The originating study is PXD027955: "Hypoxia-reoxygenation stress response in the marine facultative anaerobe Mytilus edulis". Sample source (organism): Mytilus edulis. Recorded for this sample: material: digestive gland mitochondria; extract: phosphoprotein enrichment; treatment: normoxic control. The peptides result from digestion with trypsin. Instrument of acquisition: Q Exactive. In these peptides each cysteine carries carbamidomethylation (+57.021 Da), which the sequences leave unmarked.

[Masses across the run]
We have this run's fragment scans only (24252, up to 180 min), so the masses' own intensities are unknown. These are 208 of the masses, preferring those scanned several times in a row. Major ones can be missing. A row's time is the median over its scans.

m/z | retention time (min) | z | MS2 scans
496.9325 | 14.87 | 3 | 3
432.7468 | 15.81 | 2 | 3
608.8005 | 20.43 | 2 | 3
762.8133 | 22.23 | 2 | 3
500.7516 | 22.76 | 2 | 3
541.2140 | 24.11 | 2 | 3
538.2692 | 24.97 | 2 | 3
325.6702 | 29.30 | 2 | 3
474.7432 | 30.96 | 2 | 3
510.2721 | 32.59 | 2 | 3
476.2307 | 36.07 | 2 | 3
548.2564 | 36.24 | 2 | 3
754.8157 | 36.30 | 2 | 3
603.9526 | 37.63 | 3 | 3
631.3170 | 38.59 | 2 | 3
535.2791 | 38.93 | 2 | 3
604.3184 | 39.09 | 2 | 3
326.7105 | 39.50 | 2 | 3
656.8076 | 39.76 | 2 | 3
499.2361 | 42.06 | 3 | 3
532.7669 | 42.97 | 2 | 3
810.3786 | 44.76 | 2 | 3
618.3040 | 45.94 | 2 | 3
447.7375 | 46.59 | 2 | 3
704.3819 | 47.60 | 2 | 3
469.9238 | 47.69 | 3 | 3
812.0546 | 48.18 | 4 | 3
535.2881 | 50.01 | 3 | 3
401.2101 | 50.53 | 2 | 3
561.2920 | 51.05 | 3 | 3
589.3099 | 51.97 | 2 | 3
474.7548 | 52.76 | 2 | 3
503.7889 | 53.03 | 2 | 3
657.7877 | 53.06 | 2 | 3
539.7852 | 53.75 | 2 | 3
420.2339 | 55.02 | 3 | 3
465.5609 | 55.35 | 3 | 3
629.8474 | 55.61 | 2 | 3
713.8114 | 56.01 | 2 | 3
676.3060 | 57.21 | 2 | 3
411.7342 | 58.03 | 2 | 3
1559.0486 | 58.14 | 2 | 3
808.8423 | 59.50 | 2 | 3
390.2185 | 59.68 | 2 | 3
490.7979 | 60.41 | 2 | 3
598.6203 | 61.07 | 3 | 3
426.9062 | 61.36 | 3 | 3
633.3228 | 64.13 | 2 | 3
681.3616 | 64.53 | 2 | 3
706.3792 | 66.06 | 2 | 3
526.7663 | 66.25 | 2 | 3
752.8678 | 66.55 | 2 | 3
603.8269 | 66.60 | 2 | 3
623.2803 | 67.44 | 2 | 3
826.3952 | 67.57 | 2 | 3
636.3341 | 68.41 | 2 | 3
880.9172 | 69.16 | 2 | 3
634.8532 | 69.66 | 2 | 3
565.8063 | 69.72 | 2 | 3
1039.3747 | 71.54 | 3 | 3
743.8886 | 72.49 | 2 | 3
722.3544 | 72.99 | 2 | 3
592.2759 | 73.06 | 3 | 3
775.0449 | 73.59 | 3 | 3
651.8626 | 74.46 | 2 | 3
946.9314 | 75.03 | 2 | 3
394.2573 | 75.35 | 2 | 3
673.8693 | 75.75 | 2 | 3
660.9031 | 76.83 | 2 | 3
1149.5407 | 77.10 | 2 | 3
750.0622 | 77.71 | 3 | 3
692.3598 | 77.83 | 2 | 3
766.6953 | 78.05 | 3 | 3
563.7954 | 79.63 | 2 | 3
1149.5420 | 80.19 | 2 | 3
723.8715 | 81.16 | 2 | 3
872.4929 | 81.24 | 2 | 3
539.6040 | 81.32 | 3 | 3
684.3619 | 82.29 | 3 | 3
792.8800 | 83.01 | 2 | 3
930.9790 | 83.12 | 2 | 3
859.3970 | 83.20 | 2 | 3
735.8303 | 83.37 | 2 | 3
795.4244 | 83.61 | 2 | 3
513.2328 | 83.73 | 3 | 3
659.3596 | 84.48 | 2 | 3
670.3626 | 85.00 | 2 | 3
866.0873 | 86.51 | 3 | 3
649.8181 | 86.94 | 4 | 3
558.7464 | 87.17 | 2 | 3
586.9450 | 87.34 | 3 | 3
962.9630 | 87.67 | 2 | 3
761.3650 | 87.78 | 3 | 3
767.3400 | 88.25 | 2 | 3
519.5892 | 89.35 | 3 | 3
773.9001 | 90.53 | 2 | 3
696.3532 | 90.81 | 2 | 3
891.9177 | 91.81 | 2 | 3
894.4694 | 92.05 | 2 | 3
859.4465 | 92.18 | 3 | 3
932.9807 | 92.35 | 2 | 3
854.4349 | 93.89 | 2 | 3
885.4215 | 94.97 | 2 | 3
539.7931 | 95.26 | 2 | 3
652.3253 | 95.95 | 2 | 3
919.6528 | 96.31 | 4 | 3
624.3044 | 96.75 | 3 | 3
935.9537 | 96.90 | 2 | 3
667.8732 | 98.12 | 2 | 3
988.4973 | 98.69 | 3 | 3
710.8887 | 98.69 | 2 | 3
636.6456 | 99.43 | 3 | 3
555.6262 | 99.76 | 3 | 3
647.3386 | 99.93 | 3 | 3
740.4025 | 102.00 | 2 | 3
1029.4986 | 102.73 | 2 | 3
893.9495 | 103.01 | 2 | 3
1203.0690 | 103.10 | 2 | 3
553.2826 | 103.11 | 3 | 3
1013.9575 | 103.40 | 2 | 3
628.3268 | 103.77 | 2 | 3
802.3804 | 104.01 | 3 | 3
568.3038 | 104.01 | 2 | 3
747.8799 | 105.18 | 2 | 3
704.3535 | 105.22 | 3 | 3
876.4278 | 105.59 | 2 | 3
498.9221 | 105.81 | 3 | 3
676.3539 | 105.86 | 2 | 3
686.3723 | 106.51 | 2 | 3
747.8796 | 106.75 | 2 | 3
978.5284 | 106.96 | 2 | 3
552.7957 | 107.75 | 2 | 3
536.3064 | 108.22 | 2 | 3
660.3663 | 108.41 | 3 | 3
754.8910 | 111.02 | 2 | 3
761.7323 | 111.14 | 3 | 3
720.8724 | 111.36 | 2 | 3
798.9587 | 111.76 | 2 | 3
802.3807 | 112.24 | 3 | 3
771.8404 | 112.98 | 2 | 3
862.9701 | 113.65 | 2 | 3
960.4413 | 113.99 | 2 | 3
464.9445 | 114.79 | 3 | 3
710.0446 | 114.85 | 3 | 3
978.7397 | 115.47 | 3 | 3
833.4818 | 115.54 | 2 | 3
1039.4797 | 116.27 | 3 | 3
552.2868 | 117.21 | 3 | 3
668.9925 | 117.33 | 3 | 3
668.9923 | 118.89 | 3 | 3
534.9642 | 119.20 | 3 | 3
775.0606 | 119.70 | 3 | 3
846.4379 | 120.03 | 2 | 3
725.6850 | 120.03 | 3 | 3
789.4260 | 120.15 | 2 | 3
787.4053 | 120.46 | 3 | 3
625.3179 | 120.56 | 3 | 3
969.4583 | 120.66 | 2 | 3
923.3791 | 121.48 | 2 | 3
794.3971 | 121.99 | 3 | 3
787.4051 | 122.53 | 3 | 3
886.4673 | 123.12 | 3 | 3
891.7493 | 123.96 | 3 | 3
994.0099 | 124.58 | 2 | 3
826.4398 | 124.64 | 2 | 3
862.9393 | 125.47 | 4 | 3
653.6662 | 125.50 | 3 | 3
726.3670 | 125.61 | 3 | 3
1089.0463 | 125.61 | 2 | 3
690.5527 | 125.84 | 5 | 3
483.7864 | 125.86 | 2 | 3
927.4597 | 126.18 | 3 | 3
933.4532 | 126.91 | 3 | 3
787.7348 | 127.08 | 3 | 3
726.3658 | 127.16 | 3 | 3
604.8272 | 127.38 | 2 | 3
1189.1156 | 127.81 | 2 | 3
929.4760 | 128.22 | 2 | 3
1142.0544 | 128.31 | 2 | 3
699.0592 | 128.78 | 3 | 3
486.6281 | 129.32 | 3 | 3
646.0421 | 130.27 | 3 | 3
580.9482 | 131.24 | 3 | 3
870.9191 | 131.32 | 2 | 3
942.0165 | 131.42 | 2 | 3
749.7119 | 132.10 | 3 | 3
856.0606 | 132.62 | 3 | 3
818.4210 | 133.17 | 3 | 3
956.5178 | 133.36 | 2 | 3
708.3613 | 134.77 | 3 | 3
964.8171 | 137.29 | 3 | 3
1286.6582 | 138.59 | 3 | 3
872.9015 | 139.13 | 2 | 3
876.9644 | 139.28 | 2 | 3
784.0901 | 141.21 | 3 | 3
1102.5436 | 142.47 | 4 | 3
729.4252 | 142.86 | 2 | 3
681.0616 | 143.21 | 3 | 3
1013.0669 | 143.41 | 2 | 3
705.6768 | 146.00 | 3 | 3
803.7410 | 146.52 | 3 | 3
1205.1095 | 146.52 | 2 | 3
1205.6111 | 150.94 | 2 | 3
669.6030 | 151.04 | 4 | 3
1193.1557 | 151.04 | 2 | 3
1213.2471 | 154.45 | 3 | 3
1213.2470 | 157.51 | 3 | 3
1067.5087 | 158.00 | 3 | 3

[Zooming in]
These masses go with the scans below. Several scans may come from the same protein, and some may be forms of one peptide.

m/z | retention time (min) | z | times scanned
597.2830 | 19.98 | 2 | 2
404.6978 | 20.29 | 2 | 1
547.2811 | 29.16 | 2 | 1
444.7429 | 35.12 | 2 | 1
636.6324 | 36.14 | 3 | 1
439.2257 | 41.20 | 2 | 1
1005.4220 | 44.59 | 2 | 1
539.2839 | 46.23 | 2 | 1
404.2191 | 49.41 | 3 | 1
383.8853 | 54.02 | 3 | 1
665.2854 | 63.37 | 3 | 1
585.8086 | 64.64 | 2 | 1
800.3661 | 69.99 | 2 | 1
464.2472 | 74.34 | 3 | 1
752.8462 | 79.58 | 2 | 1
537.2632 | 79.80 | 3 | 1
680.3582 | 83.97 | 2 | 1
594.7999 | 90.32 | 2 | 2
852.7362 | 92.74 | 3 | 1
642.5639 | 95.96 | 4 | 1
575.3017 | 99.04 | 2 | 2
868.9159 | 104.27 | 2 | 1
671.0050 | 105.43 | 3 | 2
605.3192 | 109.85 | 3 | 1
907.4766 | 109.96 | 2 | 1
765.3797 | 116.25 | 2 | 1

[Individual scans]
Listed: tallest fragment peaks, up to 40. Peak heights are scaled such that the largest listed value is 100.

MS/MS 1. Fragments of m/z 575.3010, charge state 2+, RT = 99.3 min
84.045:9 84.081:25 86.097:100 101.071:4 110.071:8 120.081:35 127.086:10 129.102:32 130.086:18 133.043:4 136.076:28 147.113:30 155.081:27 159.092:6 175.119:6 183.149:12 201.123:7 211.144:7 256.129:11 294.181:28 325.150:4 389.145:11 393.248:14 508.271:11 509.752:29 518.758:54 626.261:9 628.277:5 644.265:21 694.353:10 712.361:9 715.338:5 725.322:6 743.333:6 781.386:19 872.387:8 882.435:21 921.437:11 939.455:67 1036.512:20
Candidates, best first:
1. IPGTSWDVFK [99%]
From: SERINC1_3 (MEDL_47464, A0A8S3TMB9)
Ion assignments: 86.097 (immonium L/I) | 939.455 (y(8)) | 518.758 (y(9)++) | 120.081 (immonium F) | 129.102 (y(1)-H2O) | 147.113 (y(1)) | 509.752 (y(9)-H2O++) | 294.181 (y(2)) | 155.081 (internal PG) | 84.081 (immonium K-NH3) | 882.435 (y(7)) | 644.265 (internal PGTSWD) | 1036.512 (y(9)) | 781.386 (y(6)) | 130.086 (y(1)-NH3) | 393.248 (y(3)) | 183.149 (a(2)) | 256.129 (internal PGT) | 389.145 (internal SWD) | 921.437 (y(8)-H2O) | 508.271 (y(4)) | 127.086 (internal PG-CO) | 694.353 (y(5)) | 211.144 (b(2)) | 159.092 (immonium W)

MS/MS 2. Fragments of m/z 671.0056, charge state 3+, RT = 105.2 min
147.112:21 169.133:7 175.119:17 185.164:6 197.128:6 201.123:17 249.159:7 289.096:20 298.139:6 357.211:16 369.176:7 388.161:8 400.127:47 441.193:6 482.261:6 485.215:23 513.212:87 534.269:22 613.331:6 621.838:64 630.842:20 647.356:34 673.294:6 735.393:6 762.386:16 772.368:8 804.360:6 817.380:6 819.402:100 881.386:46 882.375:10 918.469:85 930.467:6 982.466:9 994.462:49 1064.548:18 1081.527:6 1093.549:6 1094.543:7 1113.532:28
Candidates, best first:
1. DM[+15.9949]HIPVGDLVVGDICQVK [99%]
From: Calcium-transporting ATPase (MEDL_42042, A0A8S3TCB2)
Ion assignments: 819.402 (y(7)) | 513.212 (b(4)) | 918.469 (y(8)) | 994.462 (b(9)) | 400.127 (b(3)) | 881.386 (b(8)) | 647.356 (y(5)) | 485.215 (a(4)) | 534.269 (y(4)) | 147.112 (y(1)) | 289.096 (internal CQ) | 357.211 (y(3)-NH3) | 762.386 (y(6)) | 388.161 (internal CQV) | 169.133 (internal PV-CO) | 369.176 (internal PVGD) | 817.380 (b(8)-CH4SO) | 930.467 (b(9)-CH4SO) | 197.128 (internal PV) | 482.261 (internal PVGDL) | 441.193 (b(8)++)

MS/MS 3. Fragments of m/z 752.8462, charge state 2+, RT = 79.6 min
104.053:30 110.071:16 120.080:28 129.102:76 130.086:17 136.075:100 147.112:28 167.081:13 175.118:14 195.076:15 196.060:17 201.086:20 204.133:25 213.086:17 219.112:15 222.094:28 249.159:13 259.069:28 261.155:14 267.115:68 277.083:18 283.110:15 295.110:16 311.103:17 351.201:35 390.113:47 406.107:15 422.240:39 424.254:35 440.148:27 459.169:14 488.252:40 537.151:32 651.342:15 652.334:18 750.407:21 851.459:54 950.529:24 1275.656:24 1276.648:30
Candidates, best first:
1. EM[+15.9949]MM[+15.9949]VTSGAIAFGK [80%]
2. EM[+15.9949]M[+15.9949]MVTSGAIAFGK [15%]
From: Delta-1-pyrroline-5-carboxylate synthase (MEDL_37784, A0A8S3T1Z1)
Ion assignments, assuming the first: 129.102 (y(1)-H2O) | 851.459 (y(9)) | 390.113 (b(3)-H2O) | 422.240 (y(4)) | 351.201 (y(3)) | 537.151 (b(4)-H2O) | 104.053 (immonium M) | 120.080 (immonium F) | 147.112 (y(1)) | 204.133 (y(2)) | 950.529 (y(10)) | 750.407 (y(8)) | 277.083 (b(2)) | 130.086 (y(1)-NH3) | 213.086 (b(2)-CH4SO)

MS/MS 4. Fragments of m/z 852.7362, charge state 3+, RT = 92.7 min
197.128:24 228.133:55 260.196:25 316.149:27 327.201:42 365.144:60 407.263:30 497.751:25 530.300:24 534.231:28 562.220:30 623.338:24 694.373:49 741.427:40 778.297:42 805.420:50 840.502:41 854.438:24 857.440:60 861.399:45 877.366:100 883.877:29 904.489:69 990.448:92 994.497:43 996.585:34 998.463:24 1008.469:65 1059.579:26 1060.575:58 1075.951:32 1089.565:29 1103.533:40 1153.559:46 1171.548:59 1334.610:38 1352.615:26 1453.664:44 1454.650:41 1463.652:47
Candidates, best first:
1. YSSSHTDVIITDNEHYASEFLK [99%]
From: Delta-1-pyrroline-5-carboxylate synthase (MEDL_37784, A0A8S3T1Z1)
Ion assignments: 877.366 (b(8)) | 990.448 (b(9)) | 857.440 (y(7)) | 694.373 (y(6)) | 1453.664 (y(12)) | 994.497 (y(8)) | 778.297 (b(7)) | 1103.533 (b(10)) | 407.263 (y(3)) | 562.220 (b(5)) | 534.231 (a(5)) | 316.149 (internal TDV) | 1352.615 (y(11)) | 260.196 (y(2)) | 497.751 (y(8)++) | 623.338 (y(5))

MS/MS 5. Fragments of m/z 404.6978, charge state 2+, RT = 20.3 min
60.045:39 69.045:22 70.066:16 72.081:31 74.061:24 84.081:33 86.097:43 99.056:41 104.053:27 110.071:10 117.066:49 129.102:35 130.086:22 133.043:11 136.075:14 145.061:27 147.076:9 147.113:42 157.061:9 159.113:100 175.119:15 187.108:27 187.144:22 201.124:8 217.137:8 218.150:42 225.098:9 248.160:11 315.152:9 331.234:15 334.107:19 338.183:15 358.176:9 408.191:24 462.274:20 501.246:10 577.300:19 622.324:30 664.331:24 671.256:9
Candidates, best first:
1. GSSDMIAK [99%]
From: Delta-1-pyrroline-5-carboxylate synthase (MEDL_37784, A0A8S3T1Z1)
Ion assignments: 117.066 (a(2)) | 86.097 (immonium L/I) | 147.113 (y(1)) | 218.150 (y(2)) | 60.045 (immonium S) | 129.102 (y(1)-H2O) | 84.081 (immonium K-NH3) | 104.053 (immonium M) | 145.061 (b(2)) | 664.331 (y(6)) | 130.086 (y(1)-NH3) | 462.274 (y(4)) | 334.107 (internal SDM) | 577.300 (y(5)) | 331.234 (y(3)) | 201.124 (y(2)-NH3)

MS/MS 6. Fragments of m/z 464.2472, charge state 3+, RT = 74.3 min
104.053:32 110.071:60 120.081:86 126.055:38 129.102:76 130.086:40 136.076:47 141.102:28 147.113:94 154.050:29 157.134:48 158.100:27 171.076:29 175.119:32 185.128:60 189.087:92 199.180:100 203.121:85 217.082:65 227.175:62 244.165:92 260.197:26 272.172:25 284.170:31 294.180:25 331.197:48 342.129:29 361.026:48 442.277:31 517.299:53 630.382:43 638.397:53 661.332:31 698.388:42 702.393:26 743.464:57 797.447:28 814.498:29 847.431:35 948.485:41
Candidates, best first: not identified

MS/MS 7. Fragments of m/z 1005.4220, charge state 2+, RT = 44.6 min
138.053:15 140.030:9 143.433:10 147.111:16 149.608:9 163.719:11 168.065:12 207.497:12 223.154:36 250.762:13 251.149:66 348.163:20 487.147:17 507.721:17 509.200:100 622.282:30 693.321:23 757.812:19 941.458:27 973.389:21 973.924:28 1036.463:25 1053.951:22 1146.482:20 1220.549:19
Candidates, best first:
1. HLDACETM[+15.9949]GNATAICSDK [90%]
From: Calcium-transporting ATPase (MEDL_42042, A0A8S3TCB2)
Ion assignments: 509.200 (y(4)) | 251.149 (b(2)) | 223.154 (a(2)) | 622.282 (y(5)) | 1036.463 (y(10)) | 693.321 (y(6)) | 348.163 (b(3)-H2O) | 1220.549 (y(12)-CH4SO) | 147.111 (y(1))

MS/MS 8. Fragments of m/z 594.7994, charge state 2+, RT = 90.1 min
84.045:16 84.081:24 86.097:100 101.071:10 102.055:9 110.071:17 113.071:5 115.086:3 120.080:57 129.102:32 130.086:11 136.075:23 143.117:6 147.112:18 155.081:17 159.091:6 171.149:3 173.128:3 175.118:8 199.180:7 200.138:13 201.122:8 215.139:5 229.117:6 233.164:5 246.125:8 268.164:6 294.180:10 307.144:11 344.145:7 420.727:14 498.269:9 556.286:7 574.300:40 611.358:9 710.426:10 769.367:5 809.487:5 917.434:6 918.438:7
Candidates, best first:
1. GTLDDIPGLCK [99%]
From: SERINC1_3 (MEDL_47464, A0A8S3TMB9)
Ion assignments: 86.097 (immonium L/I) | 574.300 (y(5)) | 129.102 (y(1)-H2O) | 84.081 (immonium K-NH3) | 147.112 (y(1)) | 307.144 (y(2)) | 130.086 (y(1)-NH3) | 344.145 (internal LDD) | 918.438 (y(8) isotope) | 917.434 (y(8)) | 268.164 (internal IPG) | 769.367 (b(8))

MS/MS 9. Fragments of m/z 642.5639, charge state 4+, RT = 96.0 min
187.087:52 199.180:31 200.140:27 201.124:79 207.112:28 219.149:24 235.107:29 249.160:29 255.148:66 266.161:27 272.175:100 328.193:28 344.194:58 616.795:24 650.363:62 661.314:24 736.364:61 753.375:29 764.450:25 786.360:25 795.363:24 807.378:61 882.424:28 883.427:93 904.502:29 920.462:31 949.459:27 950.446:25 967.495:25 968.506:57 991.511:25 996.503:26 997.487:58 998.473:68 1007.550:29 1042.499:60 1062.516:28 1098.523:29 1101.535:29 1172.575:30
Candidates, best first:
1. WLLQGHGQAAADFADGQEQFIHK [60%]
From: Delta-1-pyrroline-5-carboxylate synthase (MEDL_37784, A0A8S3T1Z1), if the peptide is right
Ion assignments: 272.175 (a(2)) | 968.506 (y(8)-H2O) | 920.462 (b(8)) | 1172.575 (y(10)) | 1101.535 (y(9)) | 266.161 (y(2)-H2O) | 991.511 (b(9))

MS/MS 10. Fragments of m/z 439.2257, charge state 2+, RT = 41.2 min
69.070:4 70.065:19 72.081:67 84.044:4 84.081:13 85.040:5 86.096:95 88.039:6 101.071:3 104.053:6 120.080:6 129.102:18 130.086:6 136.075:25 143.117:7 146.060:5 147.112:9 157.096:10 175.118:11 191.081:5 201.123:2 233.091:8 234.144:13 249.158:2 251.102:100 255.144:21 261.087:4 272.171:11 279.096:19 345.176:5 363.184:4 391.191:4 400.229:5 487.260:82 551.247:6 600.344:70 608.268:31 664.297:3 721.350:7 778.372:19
Candidates, best first:
1. VGLGGMESK [99%]
From: Delta-1-pyrroline-5-carboxylate synthase (MEDL_37784, A0A8S3T1Z1)
Ion assignments: 86.096 (immonium L/I) | 72.081 (immonium V) | 608.268 (y(6)) | 778.372 (y(8)) | 129.102 (a(2)) | 84.081 (immonium K-NH3) | 234.144 (y(2)) | 157.096 (b(2)) | 147.112 (y(1)) | 721.350 (y(7)) | 130.086 (y(1)-NH3) | 104.053 (immonium M) | 551.247 (y(5)) | 345.176 (y(3)-H2O) | 363.184 (y(3)) | 84.044 (immonium E-H2O)

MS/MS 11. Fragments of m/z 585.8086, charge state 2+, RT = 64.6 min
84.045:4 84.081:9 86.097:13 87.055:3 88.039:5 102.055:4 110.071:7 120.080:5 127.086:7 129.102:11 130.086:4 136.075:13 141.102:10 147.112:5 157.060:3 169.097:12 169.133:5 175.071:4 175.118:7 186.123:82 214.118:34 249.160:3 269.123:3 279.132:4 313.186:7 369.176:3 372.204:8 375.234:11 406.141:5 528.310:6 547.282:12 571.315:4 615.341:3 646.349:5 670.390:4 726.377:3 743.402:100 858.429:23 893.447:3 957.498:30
Candidates, best first:
1. NVVDPVGDVTR [99%]
From: FAF2 (MEDL_60695, A0A8S3UX99)
Ion assignments: 743.402 (y(7)) | 186.123 (a(2)) | 214.118 (b(2)) | 957.498 (y(9)) | 858.429 (y(8)) | 547.282 (y(5)) | 375.234 (y(3)) | 372.204 (y(7)++) | 175.118 (y(1)) | 313.186 (b(3)) | 88.039 (immonium D) | 646.349 (y(6)) | 726.377 (y(7)-NH3) | 369.176 (internal DPVG) | 87.055 (a(1))

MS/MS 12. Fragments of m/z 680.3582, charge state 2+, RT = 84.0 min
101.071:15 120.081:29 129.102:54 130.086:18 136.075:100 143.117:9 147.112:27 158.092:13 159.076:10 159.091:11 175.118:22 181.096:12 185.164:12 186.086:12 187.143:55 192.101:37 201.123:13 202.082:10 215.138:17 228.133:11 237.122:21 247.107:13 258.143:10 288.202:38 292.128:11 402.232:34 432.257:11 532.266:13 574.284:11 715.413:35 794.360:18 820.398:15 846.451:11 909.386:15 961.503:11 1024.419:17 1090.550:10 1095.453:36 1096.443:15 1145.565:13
Candidates, best first:
1. TLNANMPSVWVK [90%]
From: SERINC1_3 (MEDL_47464, A0A8S3TMB9)
Ion assignments: 187.143 (a(2)) | 129.102 (y(1)-H2O) | 715.413 (y(6)) | 147.112 (y(1)) | 130.086 (y(1)-NH3) | 215.138 (b(2)) | 1145.565 (y(10)) | 846.451 (y(7)) | 432.257 (y(3)) | 159.091 (immonium W)

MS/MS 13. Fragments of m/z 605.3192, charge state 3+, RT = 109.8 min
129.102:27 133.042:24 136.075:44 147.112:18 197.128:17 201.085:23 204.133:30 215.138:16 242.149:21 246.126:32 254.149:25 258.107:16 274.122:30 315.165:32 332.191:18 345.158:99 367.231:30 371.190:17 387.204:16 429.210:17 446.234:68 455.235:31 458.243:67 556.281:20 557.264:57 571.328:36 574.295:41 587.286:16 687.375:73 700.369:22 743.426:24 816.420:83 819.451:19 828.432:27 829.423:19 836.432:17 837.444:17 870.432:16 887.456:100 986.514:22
Candidates, best first:
1. LACIIEQVAELQNQGK [99%]
From: Delta-1-pyrroline-5-carboxylate synthase (MEDL_37784, A0A8S3T1Z1)
Ion assignments: 887.456 (y(8)) | 345.158 (b(3)) | 816.420 (y(7)) | 687.375 (y(6)) | 446.234 (y(4)) | 458.243 (b(4)) | 557.264 (y(5)-NH3) | 574.295 (y(5)) | 571.328 (b(5)) | 246.126 (internal CI-CO) | 315.165 (y(3)-NH3) | 274.122 (internal CI) | 204.133 (y(2)) | 129.102 (y(1)-H2O) | 828.432 (b(7)) | 133.042 (immonium C(cam)) | 201.085 (internal AE) | 700.369 (b(6)) | 986.514 (y(9)) | 242.149 (internal LQ) | 147.112 (y(1)) | 332.191 (y(3)) | 371.190 (internal IEQ) | 429.210 (y(4)-NH3) | 870.432 (y(8)-NH3) | 387.204 (internal CII) | 258.107 (internal EQ)

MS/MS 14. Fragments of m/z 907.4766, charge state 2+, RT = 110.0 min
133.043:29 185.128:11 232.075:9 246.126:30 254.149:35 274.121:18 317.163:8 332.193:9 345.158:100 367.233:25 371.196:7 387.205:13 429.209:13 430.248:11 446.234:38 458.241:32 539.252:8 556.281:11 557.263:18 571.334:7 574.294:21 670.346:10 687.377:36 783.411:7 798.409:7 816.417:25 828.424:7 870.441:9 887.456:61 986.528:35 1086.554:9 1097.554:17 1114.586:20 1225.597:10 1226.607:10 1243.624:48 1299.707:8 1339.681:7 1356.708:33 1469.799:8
The same neutral mass as scan 13, in a different charge state and at about the same time. Shared peaks include that scan's b(7), y(3), y(4), y(5), y(6), y(7), y(8) and y(9).
Candidates, best first:
1. LACIIEQVAELQNQGK [99%]
From: Delta-1-pyrroline-5-carboxylate synthase (MEDL_37784, A0A8S3T1Z1)
Ion assignments: 345.158 (b(3)) | 887.456 (y(8)) | 1243.624 (y(11)) | 446.234 (y(4)) | 687.377 (y(6)) | 986.528 (y(9)) | 1356.708 (y(12)) | 458.241 (b(4)) | 246.126 (internal CI-CO) | 133.043 (immonium C(cam)) | 816.417 (y(7)) | 574.294 (y(5)) | 1114.586 (y(10)) | 557.263 (y(5)-NH3) | 274.121 (internal CI) | 1097.554 (y(10)-NH3) | 429.209 (y(4)-NH3) | 387.205 (internal CII) | 430.248 (a(4)) | 185.128 (b(2)) | 1226.607 (y(11)-NH3) | 670.346 (y(6)-NH3) | 332.193 (y(3)) | 232.075 (internal AC) | 317.163 (a(3)) | 1469.799 (y(13)) | 1339.681 (y(12)-NH3) | 798.409 (y(7)-H2O) | 828.424 (b(7))

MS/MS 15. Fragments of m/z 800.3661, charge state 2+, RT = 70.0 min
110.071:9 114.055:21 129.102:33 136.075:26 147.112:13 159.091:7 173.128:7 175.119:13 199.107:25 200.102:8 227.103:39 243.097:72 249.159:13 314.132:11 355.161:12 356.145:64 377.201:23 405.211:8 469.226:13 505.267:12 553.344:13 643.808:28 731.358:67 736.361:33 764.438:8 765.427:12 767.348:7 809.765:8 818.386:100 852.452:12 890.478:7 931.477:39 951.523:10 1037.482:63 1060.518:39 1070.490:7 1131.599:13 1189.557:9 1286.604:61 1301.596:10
Candidates, best first:
1. [+42.0106]-AEAPEEISPEQTEK [90%]
From: FAF2 (MEDL_60695, A0A8S3UX99)
Ion assignments: 818.386 (y(7)) | 243.097 (b(2)) | 731.358 (y(6)) | 356.145 (internal PEE) | 1286.604 (y(11)) | 931.477 (y(8)) | 1060.518 (y(9)) | 227.103 (internal PE) | 129.102 (y(1)-H2O) | 643.808 (y(11)++) | 199.107 (internal PE-CO) | 377.201 (y(3)) | 114.055 (b(1)) | 469.226 (internal PEEI) | 147.112 (y(1)) | 505.267 (y(4)) | 355.161 (internal PEQ) | 314.132 (b(3)) | 1189.557 (y(10))

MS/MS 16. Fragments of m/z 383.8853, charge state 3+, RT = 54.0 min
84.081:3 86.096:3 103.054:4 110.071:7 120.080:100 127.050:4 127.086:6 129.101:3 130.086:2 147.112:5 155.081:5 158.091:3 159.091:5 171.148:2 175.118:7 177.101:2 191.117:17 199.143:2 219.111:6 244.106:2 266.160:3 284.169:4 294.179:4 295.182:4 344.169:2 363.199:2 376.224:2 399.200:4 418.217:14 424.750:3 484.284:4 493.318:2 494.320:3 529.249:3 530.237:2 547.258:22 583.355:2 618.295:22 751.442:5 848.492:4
Candidates, best first:
1. FGPPPAVSLHK [99%]
From: Delta-1-pyrroline-5-carboxylate synthase (MEDL_37784, A0A8S3T1Z1)
Ion assignments: 120.080 (immonium F) | 110.071 (immonium H) | 127.086 (internal GP-CO) | 147.112 (y(1)) | 155.081 (internal GP) | 751.442 (y(7)) | 848.492 (y(8)) | 284.169 (y(2)) | 484.284 (y(4)) | 399.200 (b(4)) | 129.101 (y(1)-H2O) | 424.750 (y(8)++) | 84.081 (immonium K-NH3) | 86.096 (immonium L/I) | 266.160 (y(2)-H2O) | 363.199 (internal PPPA) | 130.086 (y(1)-NH3) | 177.101 (a(2)) | 376.224 (y(7)++) | 583.355 (y(5))

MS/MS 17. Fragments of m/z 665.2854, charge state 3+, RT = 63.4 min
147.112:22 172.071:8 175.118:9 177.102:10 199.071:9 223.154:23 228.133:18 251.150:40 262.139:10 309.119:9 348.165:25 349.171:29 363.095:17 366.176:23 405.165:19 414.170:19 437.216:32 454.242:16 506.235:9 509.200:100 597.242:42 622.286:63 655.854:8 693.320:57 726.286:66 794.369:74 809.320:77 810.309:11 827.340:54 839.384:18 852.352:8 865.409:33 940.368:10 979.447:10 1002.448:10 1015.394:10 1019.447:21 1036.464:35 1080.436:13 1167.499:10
Against scan 7, this peptide measures about 16.00 Da lighter. Shared peaks include that scan's b(2), y(1), y(4), y(5), y(6) and y(10).
Candidates, best first:
1. HLDACETMGNATAICSDK [99%]
From: Calcium-transporting ATPase (MEDL_42042, A0A8S3TCB2)
Ion assignments: 509.200 (y(4)) | 809.320 (b(7)-H2O) | 794.369 (y(7)) | 726.286 (b(6)) | 622.286 (y(5)) | 693.320 (y(6)) | 827.340 (b(7)) | 597.242 (b(5)) | 251.150 (b(2)) | 1036.464 (y(10)) | 865.409 (y(8)) | 437.216 (b(4)) | 349.171 (y(3)) | 348.165 (b(3)-H2O) | 366.176 (b(3)) | 223.154 (a(2)) | 147.112 (y(1)) | 1019.447 (y(10)-NH3) | 405.165 (b(7)-H2O++) | 414.170 (b(7)++) | 363.095 (internal CSD) | 262.139 (y(2)) | 940.368 (b(8)-H2O) | 979.447 (y(9)) | 1015.394 (b(9)) | 1167.499 (y(11)) | 172.071 (internal GN)

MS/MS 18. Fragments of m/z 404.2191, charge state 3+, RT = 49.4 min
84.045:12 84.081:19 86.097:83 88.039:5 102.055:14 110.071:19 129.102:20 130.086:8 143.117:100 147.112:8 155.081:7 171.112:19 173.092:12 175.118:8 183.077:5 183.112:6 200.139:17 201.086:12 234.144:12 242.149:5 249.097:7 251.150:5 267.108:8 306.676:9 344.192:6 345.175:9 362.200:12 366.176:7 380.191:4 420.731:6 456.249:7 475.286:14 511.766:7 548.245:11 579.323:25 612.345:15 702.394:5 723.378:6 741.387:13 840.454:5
Candidates, best first:
1. GLEAVEHIQSK [99%]
From: Calcium-transporting ATPase (MEDL_42042, A0A8S3TCB2)
Ion assignments: 143.117 (a(2)) | 86.097 (immonium L/I) | 129.102 (y(1)-H2O) | 171.112 (b(2)) | 110.071 (immonium H) | 84.081 (immonium K-NH3) | 612.345 (y(5)) | 102.055 (immonium E) | 475.286 (y(4)) | 741.387 (y(6)) | 362.200 (y(3)) | 84.045 (immonium E-H2O) | 201.086 (internal EA) | 234.144 (y(2)) | 173.092 (y(3)-NH3++) | 345.175 (y(3)-NH3) | 306.676 (y(5)++) | 147.112 (y(1)) | 130.086 (y(1)-NH3) | 267.108 (internal EH) | 511.766 (y(9)-H2O++) | 366.176 (internal VEH) | 249.097 (internal EH-H2O) | 456.249 (y(8)++) | 420.731 (y(7)++) | 344.192 (y(3)-H2O) | 723.378 (y(6)-H2O) | 251.150 (internal HI) | 242.149 (internal IQ) | 840.454 (y(7)) | 183.077 (internal EA-H2O) | 380.191 (internal EHI)

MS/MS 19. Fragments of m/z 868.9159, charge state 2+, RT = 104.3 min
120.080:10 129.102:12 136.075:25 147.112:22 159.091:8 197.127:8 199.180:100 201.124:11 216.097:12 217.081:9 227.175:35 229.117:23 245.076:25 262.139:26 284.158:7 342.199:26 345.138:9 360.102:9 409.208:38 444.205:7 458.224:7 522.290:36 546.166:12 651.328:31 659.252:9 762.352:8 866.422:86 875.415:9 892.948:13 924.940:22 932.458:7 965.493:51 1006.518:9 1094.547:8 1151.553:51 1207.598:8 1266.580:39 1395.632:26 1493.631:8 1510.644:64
Candidates, best first:
1. ILDEDGEVSQELFDK [99%]
From: Calcium-transporting ATPase (MEDL_42042, A0A8S3TCB2)
Ion assignments: 199.180 (a(2)) | 866.422 (y(7)) | 1510.644 (y(13)) | 965.493 (y(8)) | 1151.553 (y(10)) | 1266.580 (y(11)) | 409.208 (y(3)) | 522.290 (y(4)) | 227.175 (b(2)) | 651.328 (y(5)) | 1395.632 (y(12)) | 342.199 (b(3)) | 262.139 (y(2)) | 245.076 (internal DE) | 229.117 (internal LD) | 147.112 (y(1)) | 129.102 (y(1)-H2O) | 216.097 (internal SQ) | 201.124 (internal LD-CO) | 120.080 (immonium F) | 345.138 (internal SQE) | 217.081 (internal DE-CO) | 360.102 (internal DED) | 762.352 (y(6)-NH3) | 1493.631 (y(13)-NH3) | 1094.547 (y(9)) | 444.205 (internal EVSQ) | 458.224 (internal SQEL)

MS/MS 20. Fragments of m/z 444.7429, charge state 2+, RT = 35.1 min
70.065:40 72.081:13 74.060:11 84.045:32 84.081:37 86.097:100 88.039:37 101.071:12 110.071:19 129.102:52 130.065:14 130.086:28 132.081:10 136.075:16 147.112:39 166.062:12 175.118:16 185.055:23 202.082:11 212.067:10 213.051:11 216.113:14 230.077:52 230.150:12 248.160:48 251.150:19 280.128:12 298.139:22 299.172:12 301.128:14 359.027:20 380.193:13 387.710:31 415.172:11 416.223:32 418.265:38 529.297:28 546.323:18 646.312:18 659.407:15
Candidates, best first:
1. DNIQGITK [90%]
Ion assignments: 86.097 (immonium L/I) | 230.077 (b(2)) | 129.102 (y(1)-H2O) | 248.160 (y(2)) | 147.112 (y(1)) | 418.265 (y(4)) | 88.039 (a(1)) | 84.081 (immonium K-NH3) | 84.045 (immonium Q-NH3) | 529.297 (y(5)-NH3) | 130.086 (y(1)-NH3) | 546.323 (y(5)) | 659.407 (y(6)) | 230.150 (y(2)-H2O) | 101.071 (immonium Q) | 299.172 (internal IQG) | 213.051 (b(2)-NH3) | 74.060 (immonium T) | 202.082 (a(2)) | 212.067 (b(2)-H2O)

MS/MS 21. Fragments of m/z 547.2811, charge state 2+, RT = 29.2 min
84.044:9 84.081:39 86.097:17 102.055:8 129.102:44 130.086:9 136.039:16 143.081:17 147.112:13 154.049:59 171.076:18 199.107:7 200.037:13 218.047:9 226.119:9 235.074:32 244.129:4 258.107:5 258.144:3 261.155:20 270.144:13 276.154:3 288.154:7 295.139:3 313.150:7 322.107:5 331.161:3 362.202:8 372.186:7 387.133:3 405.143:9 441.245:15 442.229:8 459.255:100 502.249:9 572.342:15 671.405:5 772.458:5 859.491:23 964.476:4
Candidates, best first:
1. SM[+15.9949]STVIPTNK [99%]
From: Calcium-transporting ATPase (MEDL_42042, A0A8S3TCB2)
Ion assignments: 459.255 (y(4)) | 129.102 (y(1)-H2O) | 84.081 (immonium K-NH3) | 235.074 (b(2)) | 859.491 (y(8)) | 261.155 (y(2)) | 171.076 (b(2)-CH4SO) | 86.097 (immonium L/I) | 572.342 (y(5)) | 441.245 (y(4)-H2O) | 270.144 (internal STV-H2O) | 147.112 (y(1)) | 405.143 (b(4)-H2O) | 130.086 (y(1)-NH3) | 442.229 (y(4)-NH3) | 362.202 (y(3)) | 288.154 (internal STV) | 313.150 (internal PTN) | 199.107 (internal PT) | 258.107 (b(3)-CH4SO) | 772.458 (y(7)) | 671.405 (y(6)) | 322.107 (b(3)) | 244.129 (y(2)-NH3) | 295.139 (internal PTN-H2O)

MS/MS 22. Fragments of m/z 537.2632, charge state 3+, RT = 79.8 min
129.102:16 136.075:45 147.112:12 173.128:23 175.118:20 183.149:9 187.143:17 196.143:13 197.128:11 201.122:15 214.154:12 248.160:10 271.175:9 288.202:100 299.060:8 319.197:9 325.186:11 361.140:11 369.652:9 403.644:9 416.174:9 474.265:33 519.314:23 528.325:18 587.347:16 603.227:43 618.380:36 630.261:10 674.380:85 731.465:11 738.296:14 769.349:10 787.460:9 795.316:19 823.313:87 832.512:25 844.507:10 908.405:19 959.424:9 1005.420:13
Candidates, best first:
1. CRDGNYGISIADLR [99%]
From: Calcium-transporting ATPase (MEDL_42042, A0A8S3TCB2)
Ion assignments: 288.202 (y(2)) | 823.313 (b(7)) | 674.380 (y(6)) | 136.075 (immonium Y) | 603.227 (b(5)) | 474.265 (y(4)) | 173.128 (internal IS-CO) | 175.118 (y(1)) | 795.316 (a(7)) | 587.347 (y(5)) | 201.122 (internal IS) | 1005.420 (b(9)-H2O) | 271.175 (y(2)-NH3) | 403.644 (b(7)-NH3++) | 787.460 (y(7))

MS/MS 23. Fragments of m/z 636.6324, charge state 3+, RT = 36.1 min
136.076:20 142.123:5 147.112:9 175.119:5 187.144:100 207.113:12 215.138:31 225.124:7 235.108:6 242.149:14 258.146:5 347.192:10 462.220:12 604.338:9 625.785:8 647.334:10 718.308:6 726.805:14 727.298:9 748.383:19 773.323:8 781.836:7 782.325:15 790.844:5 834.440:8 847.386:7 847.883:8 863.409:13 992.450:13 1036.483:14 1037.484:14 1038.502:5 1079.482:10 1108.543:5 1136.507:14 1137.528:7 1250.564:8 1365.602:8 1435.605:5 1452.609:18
Candidates, best first: unidentified

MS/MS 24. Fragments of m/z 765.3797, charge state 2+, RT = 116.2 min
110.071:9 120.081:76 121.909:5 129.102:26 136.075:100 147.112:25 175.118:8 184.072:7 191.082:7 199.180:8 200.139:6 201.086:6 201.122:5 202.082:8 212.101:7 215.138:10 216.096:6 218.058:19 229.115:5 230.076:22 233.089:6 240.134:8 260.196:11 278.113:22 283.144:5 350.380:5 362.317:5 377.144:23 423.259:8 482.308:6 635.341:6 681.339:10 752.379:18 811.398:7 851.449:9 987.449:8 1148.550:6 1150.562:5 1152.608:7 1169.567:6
Candidates, best first:
1. NDFSTLVAEEYLK picked at isotope +1 [99%]
From: PSD (MEDL_7270, A0A8S3Q7R0)
Ion assignments: 136.075 (immonium Y) | 120.081 (immonium F) | 129.102 (y(1)-H2O) | 147.112 (y(1)) | 377.144 (b(3)) | 230.076 (b(2)) | 752.379 (y(6)) | 260.196 (y(2)) | 215.138 (internal TL) | 681.339 (y(5)) | 851.449 (y(7)) | 202.082 (a(2)) | 423.259 (y(3)) | 1152.608 (y(10)) | 201.086 (internal AE)

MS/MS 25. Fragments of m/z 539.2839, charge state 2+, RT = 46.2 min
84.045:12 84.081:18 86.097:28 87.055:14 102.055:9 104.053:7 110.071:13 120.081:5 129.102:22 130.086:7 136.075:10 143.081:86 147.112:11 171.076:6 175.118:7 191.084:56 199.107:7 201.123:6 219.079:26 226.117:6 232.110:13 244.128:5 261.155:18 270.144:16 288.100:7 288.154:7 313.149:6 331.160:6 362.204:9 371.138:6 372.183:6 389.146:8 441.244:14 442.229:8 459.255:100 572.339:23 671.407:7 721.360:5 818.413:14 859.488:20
Against scan 21, this peptide measures about 15.99 Da lighter. Recurring here: scan 21's y(1), y(2), y(3), y(4), y(5), y(6) and y(8). Shifted by that mass: that scan's b(2) to 219.079.
Candidates, best first:
1. SMSTVIPTNK [99%]
From: Calcium-transporting ATPase (MEDL_42042, A0A8S3TCB2)
Ion assignments: 459.255 (y(4)) | 191.084 (a(2)) | 86.097 (immonium L/I) | 219.079 (b(2)) | 572.339 (y(5)) | 129.102 (y(1)-H2O) | 859.488 (y(8)) | 84.081 (immonium K-NH3) | 261.155 (y(2)) | 270.144 (internal STV-H2O) | 87.055 (immonium N) | 441.244 (y(4)-H2O) | 147.112 (y(1)) | 362.204 (y(3)) | 389.146 (b(4)-H2O) | 442.229 (y(4)-NH3) | 104.053 (immonium M) | 671.407 (y(6)) | 199.107 (internal PT) | 288.100 (b(3)-H2O) | 130.086 (y(1)-NH3) | 288.154 (internal STV) | 201.123 (internal TV) | 313.149 (internal PTN) | 244.128 (y(2)-NH3)

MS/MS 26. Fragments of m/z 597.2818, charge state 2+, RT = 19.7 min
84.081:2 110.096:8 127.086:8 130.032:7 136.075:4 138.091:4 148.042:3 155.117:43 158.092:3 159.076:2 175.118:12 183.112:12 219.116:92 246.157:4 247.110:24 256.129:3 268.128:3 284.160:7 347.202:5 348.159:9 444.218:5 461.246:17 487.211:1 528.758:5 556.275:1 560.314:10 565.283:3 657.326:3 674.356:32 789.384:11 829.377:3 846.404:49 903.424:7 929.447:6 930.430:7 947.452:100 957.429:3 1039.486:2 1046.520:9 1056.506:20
Candidates, best first:
1. M[+15.9949]VTGDNVNTAR [99%]
From: Calcium-transporting ATPase (MEDL_42042, A0A8S3TCB2)
Ion assignments: 947.452 (y(9)) | 219.116 (a(2)) | 846.404 (y(8)) | 674.356 (y(6)) | 247.110 (b(2)) | 461.246 (y(4)) | 183.112 (b(2)-CH4SO) | 175.118 (y(1)) | 789.384 (y(7)) | 560.314 (y(5)) | 348.159 (b(3)) | 1046.520 (y(10)) | 284.160 (b(3)-CH4SO) | 930.430 (y(9)-NH3) | 929.447 (y(9)-H2O) | 347.202 (y(3)) | 444.218 (y(4)-NH3) | 246.157 (y(2)) | 565.283 (precursor-CH4SO++) | 829.377 (y(8)-NH3) | 158.092 (y(1)-NH3) | 657.326 (y(6)-NH3) | 159.076 (internal TG)

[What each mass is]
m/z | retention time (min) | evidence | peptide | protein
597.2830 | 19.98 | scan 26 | M[+15.9949]VTGDNVNTAR | Calcium-transporting ATPase (A0A8S3TCB2)
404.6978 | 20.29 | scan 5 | GSSDMIAK | Delta-1-pyrroline-5-carboxylate synthase (A0A8S3T1Z1)
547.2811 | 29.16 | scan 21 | SM[+15.9949]STVIPTNK | Calcium-transporting ATPase (A0A8S3TCB2)
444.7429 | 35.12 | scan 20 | DNIQGITK | -
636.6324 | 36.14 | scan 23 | unlabelled | -
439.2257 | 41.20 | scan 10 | VGLGGMESK | Delta-1-pyrroline-5-carboxylate synthase (A0A8S3T1Z1)
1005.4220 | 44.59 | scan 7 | HLDACETM[+15.9949]GNATAICSDK | Calcium-transporting ATPase (A0A8S3TCB2)
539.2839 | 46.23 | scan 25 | SMSTVIPTNK | Calcium-transporting ATPase (A0A8S3TCB2)
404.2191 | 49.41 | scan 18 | GLEAVEHIQSK | Calcium-transporting ATPase (A0A8S3TCB2)
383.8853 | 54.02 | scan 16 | FGPPPAVSLHK | Delta-1-pyrroline-5-carboxylate synthase (A0A8S3T1Z1)
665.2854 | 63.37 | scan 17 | HLDACETMGNATAICSDK | Calcium-transporting ATPase (A0A8S3TCB2)
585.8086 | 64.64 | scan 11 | NVVDPVGDVTR | FAF2 (A0A8S3UX99)
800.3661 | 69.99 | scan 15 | [+42.0106]-AEAPEEISPEQTEK | FAF2 (A0A8S3UX99)
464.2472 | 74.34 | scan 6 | unlabelled | -
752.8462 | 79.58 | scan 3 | EM[+15.9949]MM[+15.9949]VTSGAIAFGK (site uncertain) | Delta-1-pyrroline-5-carboxylate synthase (A0A8S3T1Z1)
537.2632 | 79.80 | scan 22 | CRDGNYGISIADLR | Calcium-transporting ATPase (A0A8S3TCB2)
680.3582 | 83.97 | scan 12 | TLNANMPSVWVK | SERINC1_3 (A0A8S3TMB9)
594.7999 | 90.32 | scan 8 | GTLDDIPGLCK | SERINC1_3 (A0A8S3TMB9)
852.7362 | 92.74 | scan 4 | YSSSHTDVIITDNEHYASEFLK | Delta-1-pyrroline-5-carboxylate synthase (A0A8S3T1Z1)
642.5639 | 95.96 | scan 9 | WLLQGHGQAAADFADGQEQFIHK (uncertain) | Delta-1-pyrroline-5-carboxylate synthase (A0A8S3T1Z1), if the peptide is right
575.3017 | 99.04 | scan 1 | IPGTSWDVFK | SERINC1_3 (A0A8S3TMB9)
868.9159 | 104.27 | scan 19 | ILDEDGEVSQELFDK | Calcium-transporting ATPase (A0A8S3TCB2)
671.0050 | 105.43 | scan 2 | DM[+15.9949]HIPVGDLVVGDICQVK | Calcium-transporting ATPase (A0A8S3TCB2)
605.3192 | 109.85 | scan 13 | LACIIEQVAELQNQGK | Delta-1-pyrroline-5-carboxylate synthase (A0A8S3T1Z1)
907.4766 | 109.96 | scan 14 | LACIIEQVAELQNQGK | Delta-1-pyrroline-5-carboxylate synthase (A0A8S3T1Z1)
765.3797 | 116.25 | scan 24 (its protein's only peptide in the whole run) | NDFSTLVAEEYLK picked at isotope +1 | PSD (A0A8S3Q7R0) (rests on one peptide)

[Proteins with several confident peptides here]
- Scans 1, 8 and 12: 3 peptides of SERINC1_3 (MEDL_47464, A0A8S3TMB9). These scans cover residues 58-68, 75-84 and 426-437 of its 1315 residues.
- Scans 2, 7, 17, 18, 19, 21, 22, 25 and 26: 7 peptides of Calcium-transporting ATPase (MEDL_42042, A0A8S3TCB2). These scans cover residues 14-27, 34-44, 187-204, 469-486, 593-602, 724-734 and 761-775 of its 972 residues.
- Scans 3, 4, 5, 10, 13, 14 and 16: 6 peptides of Delta-1-pyrroline-5-carboxylate synthase (MEDL_37784, A0A8S3T1Z1). These scans cover residues 120-149, 323-331, 531-538, 553-563 and 588-609 of its 705 residues. Scan 9 may belong here too.
- Scans 11 and 15: 2 peptides of FAF2 (MEDL_60695, A0A8S3UX99). These scans cover residues 2-15 and 129-139 of its 445 residues.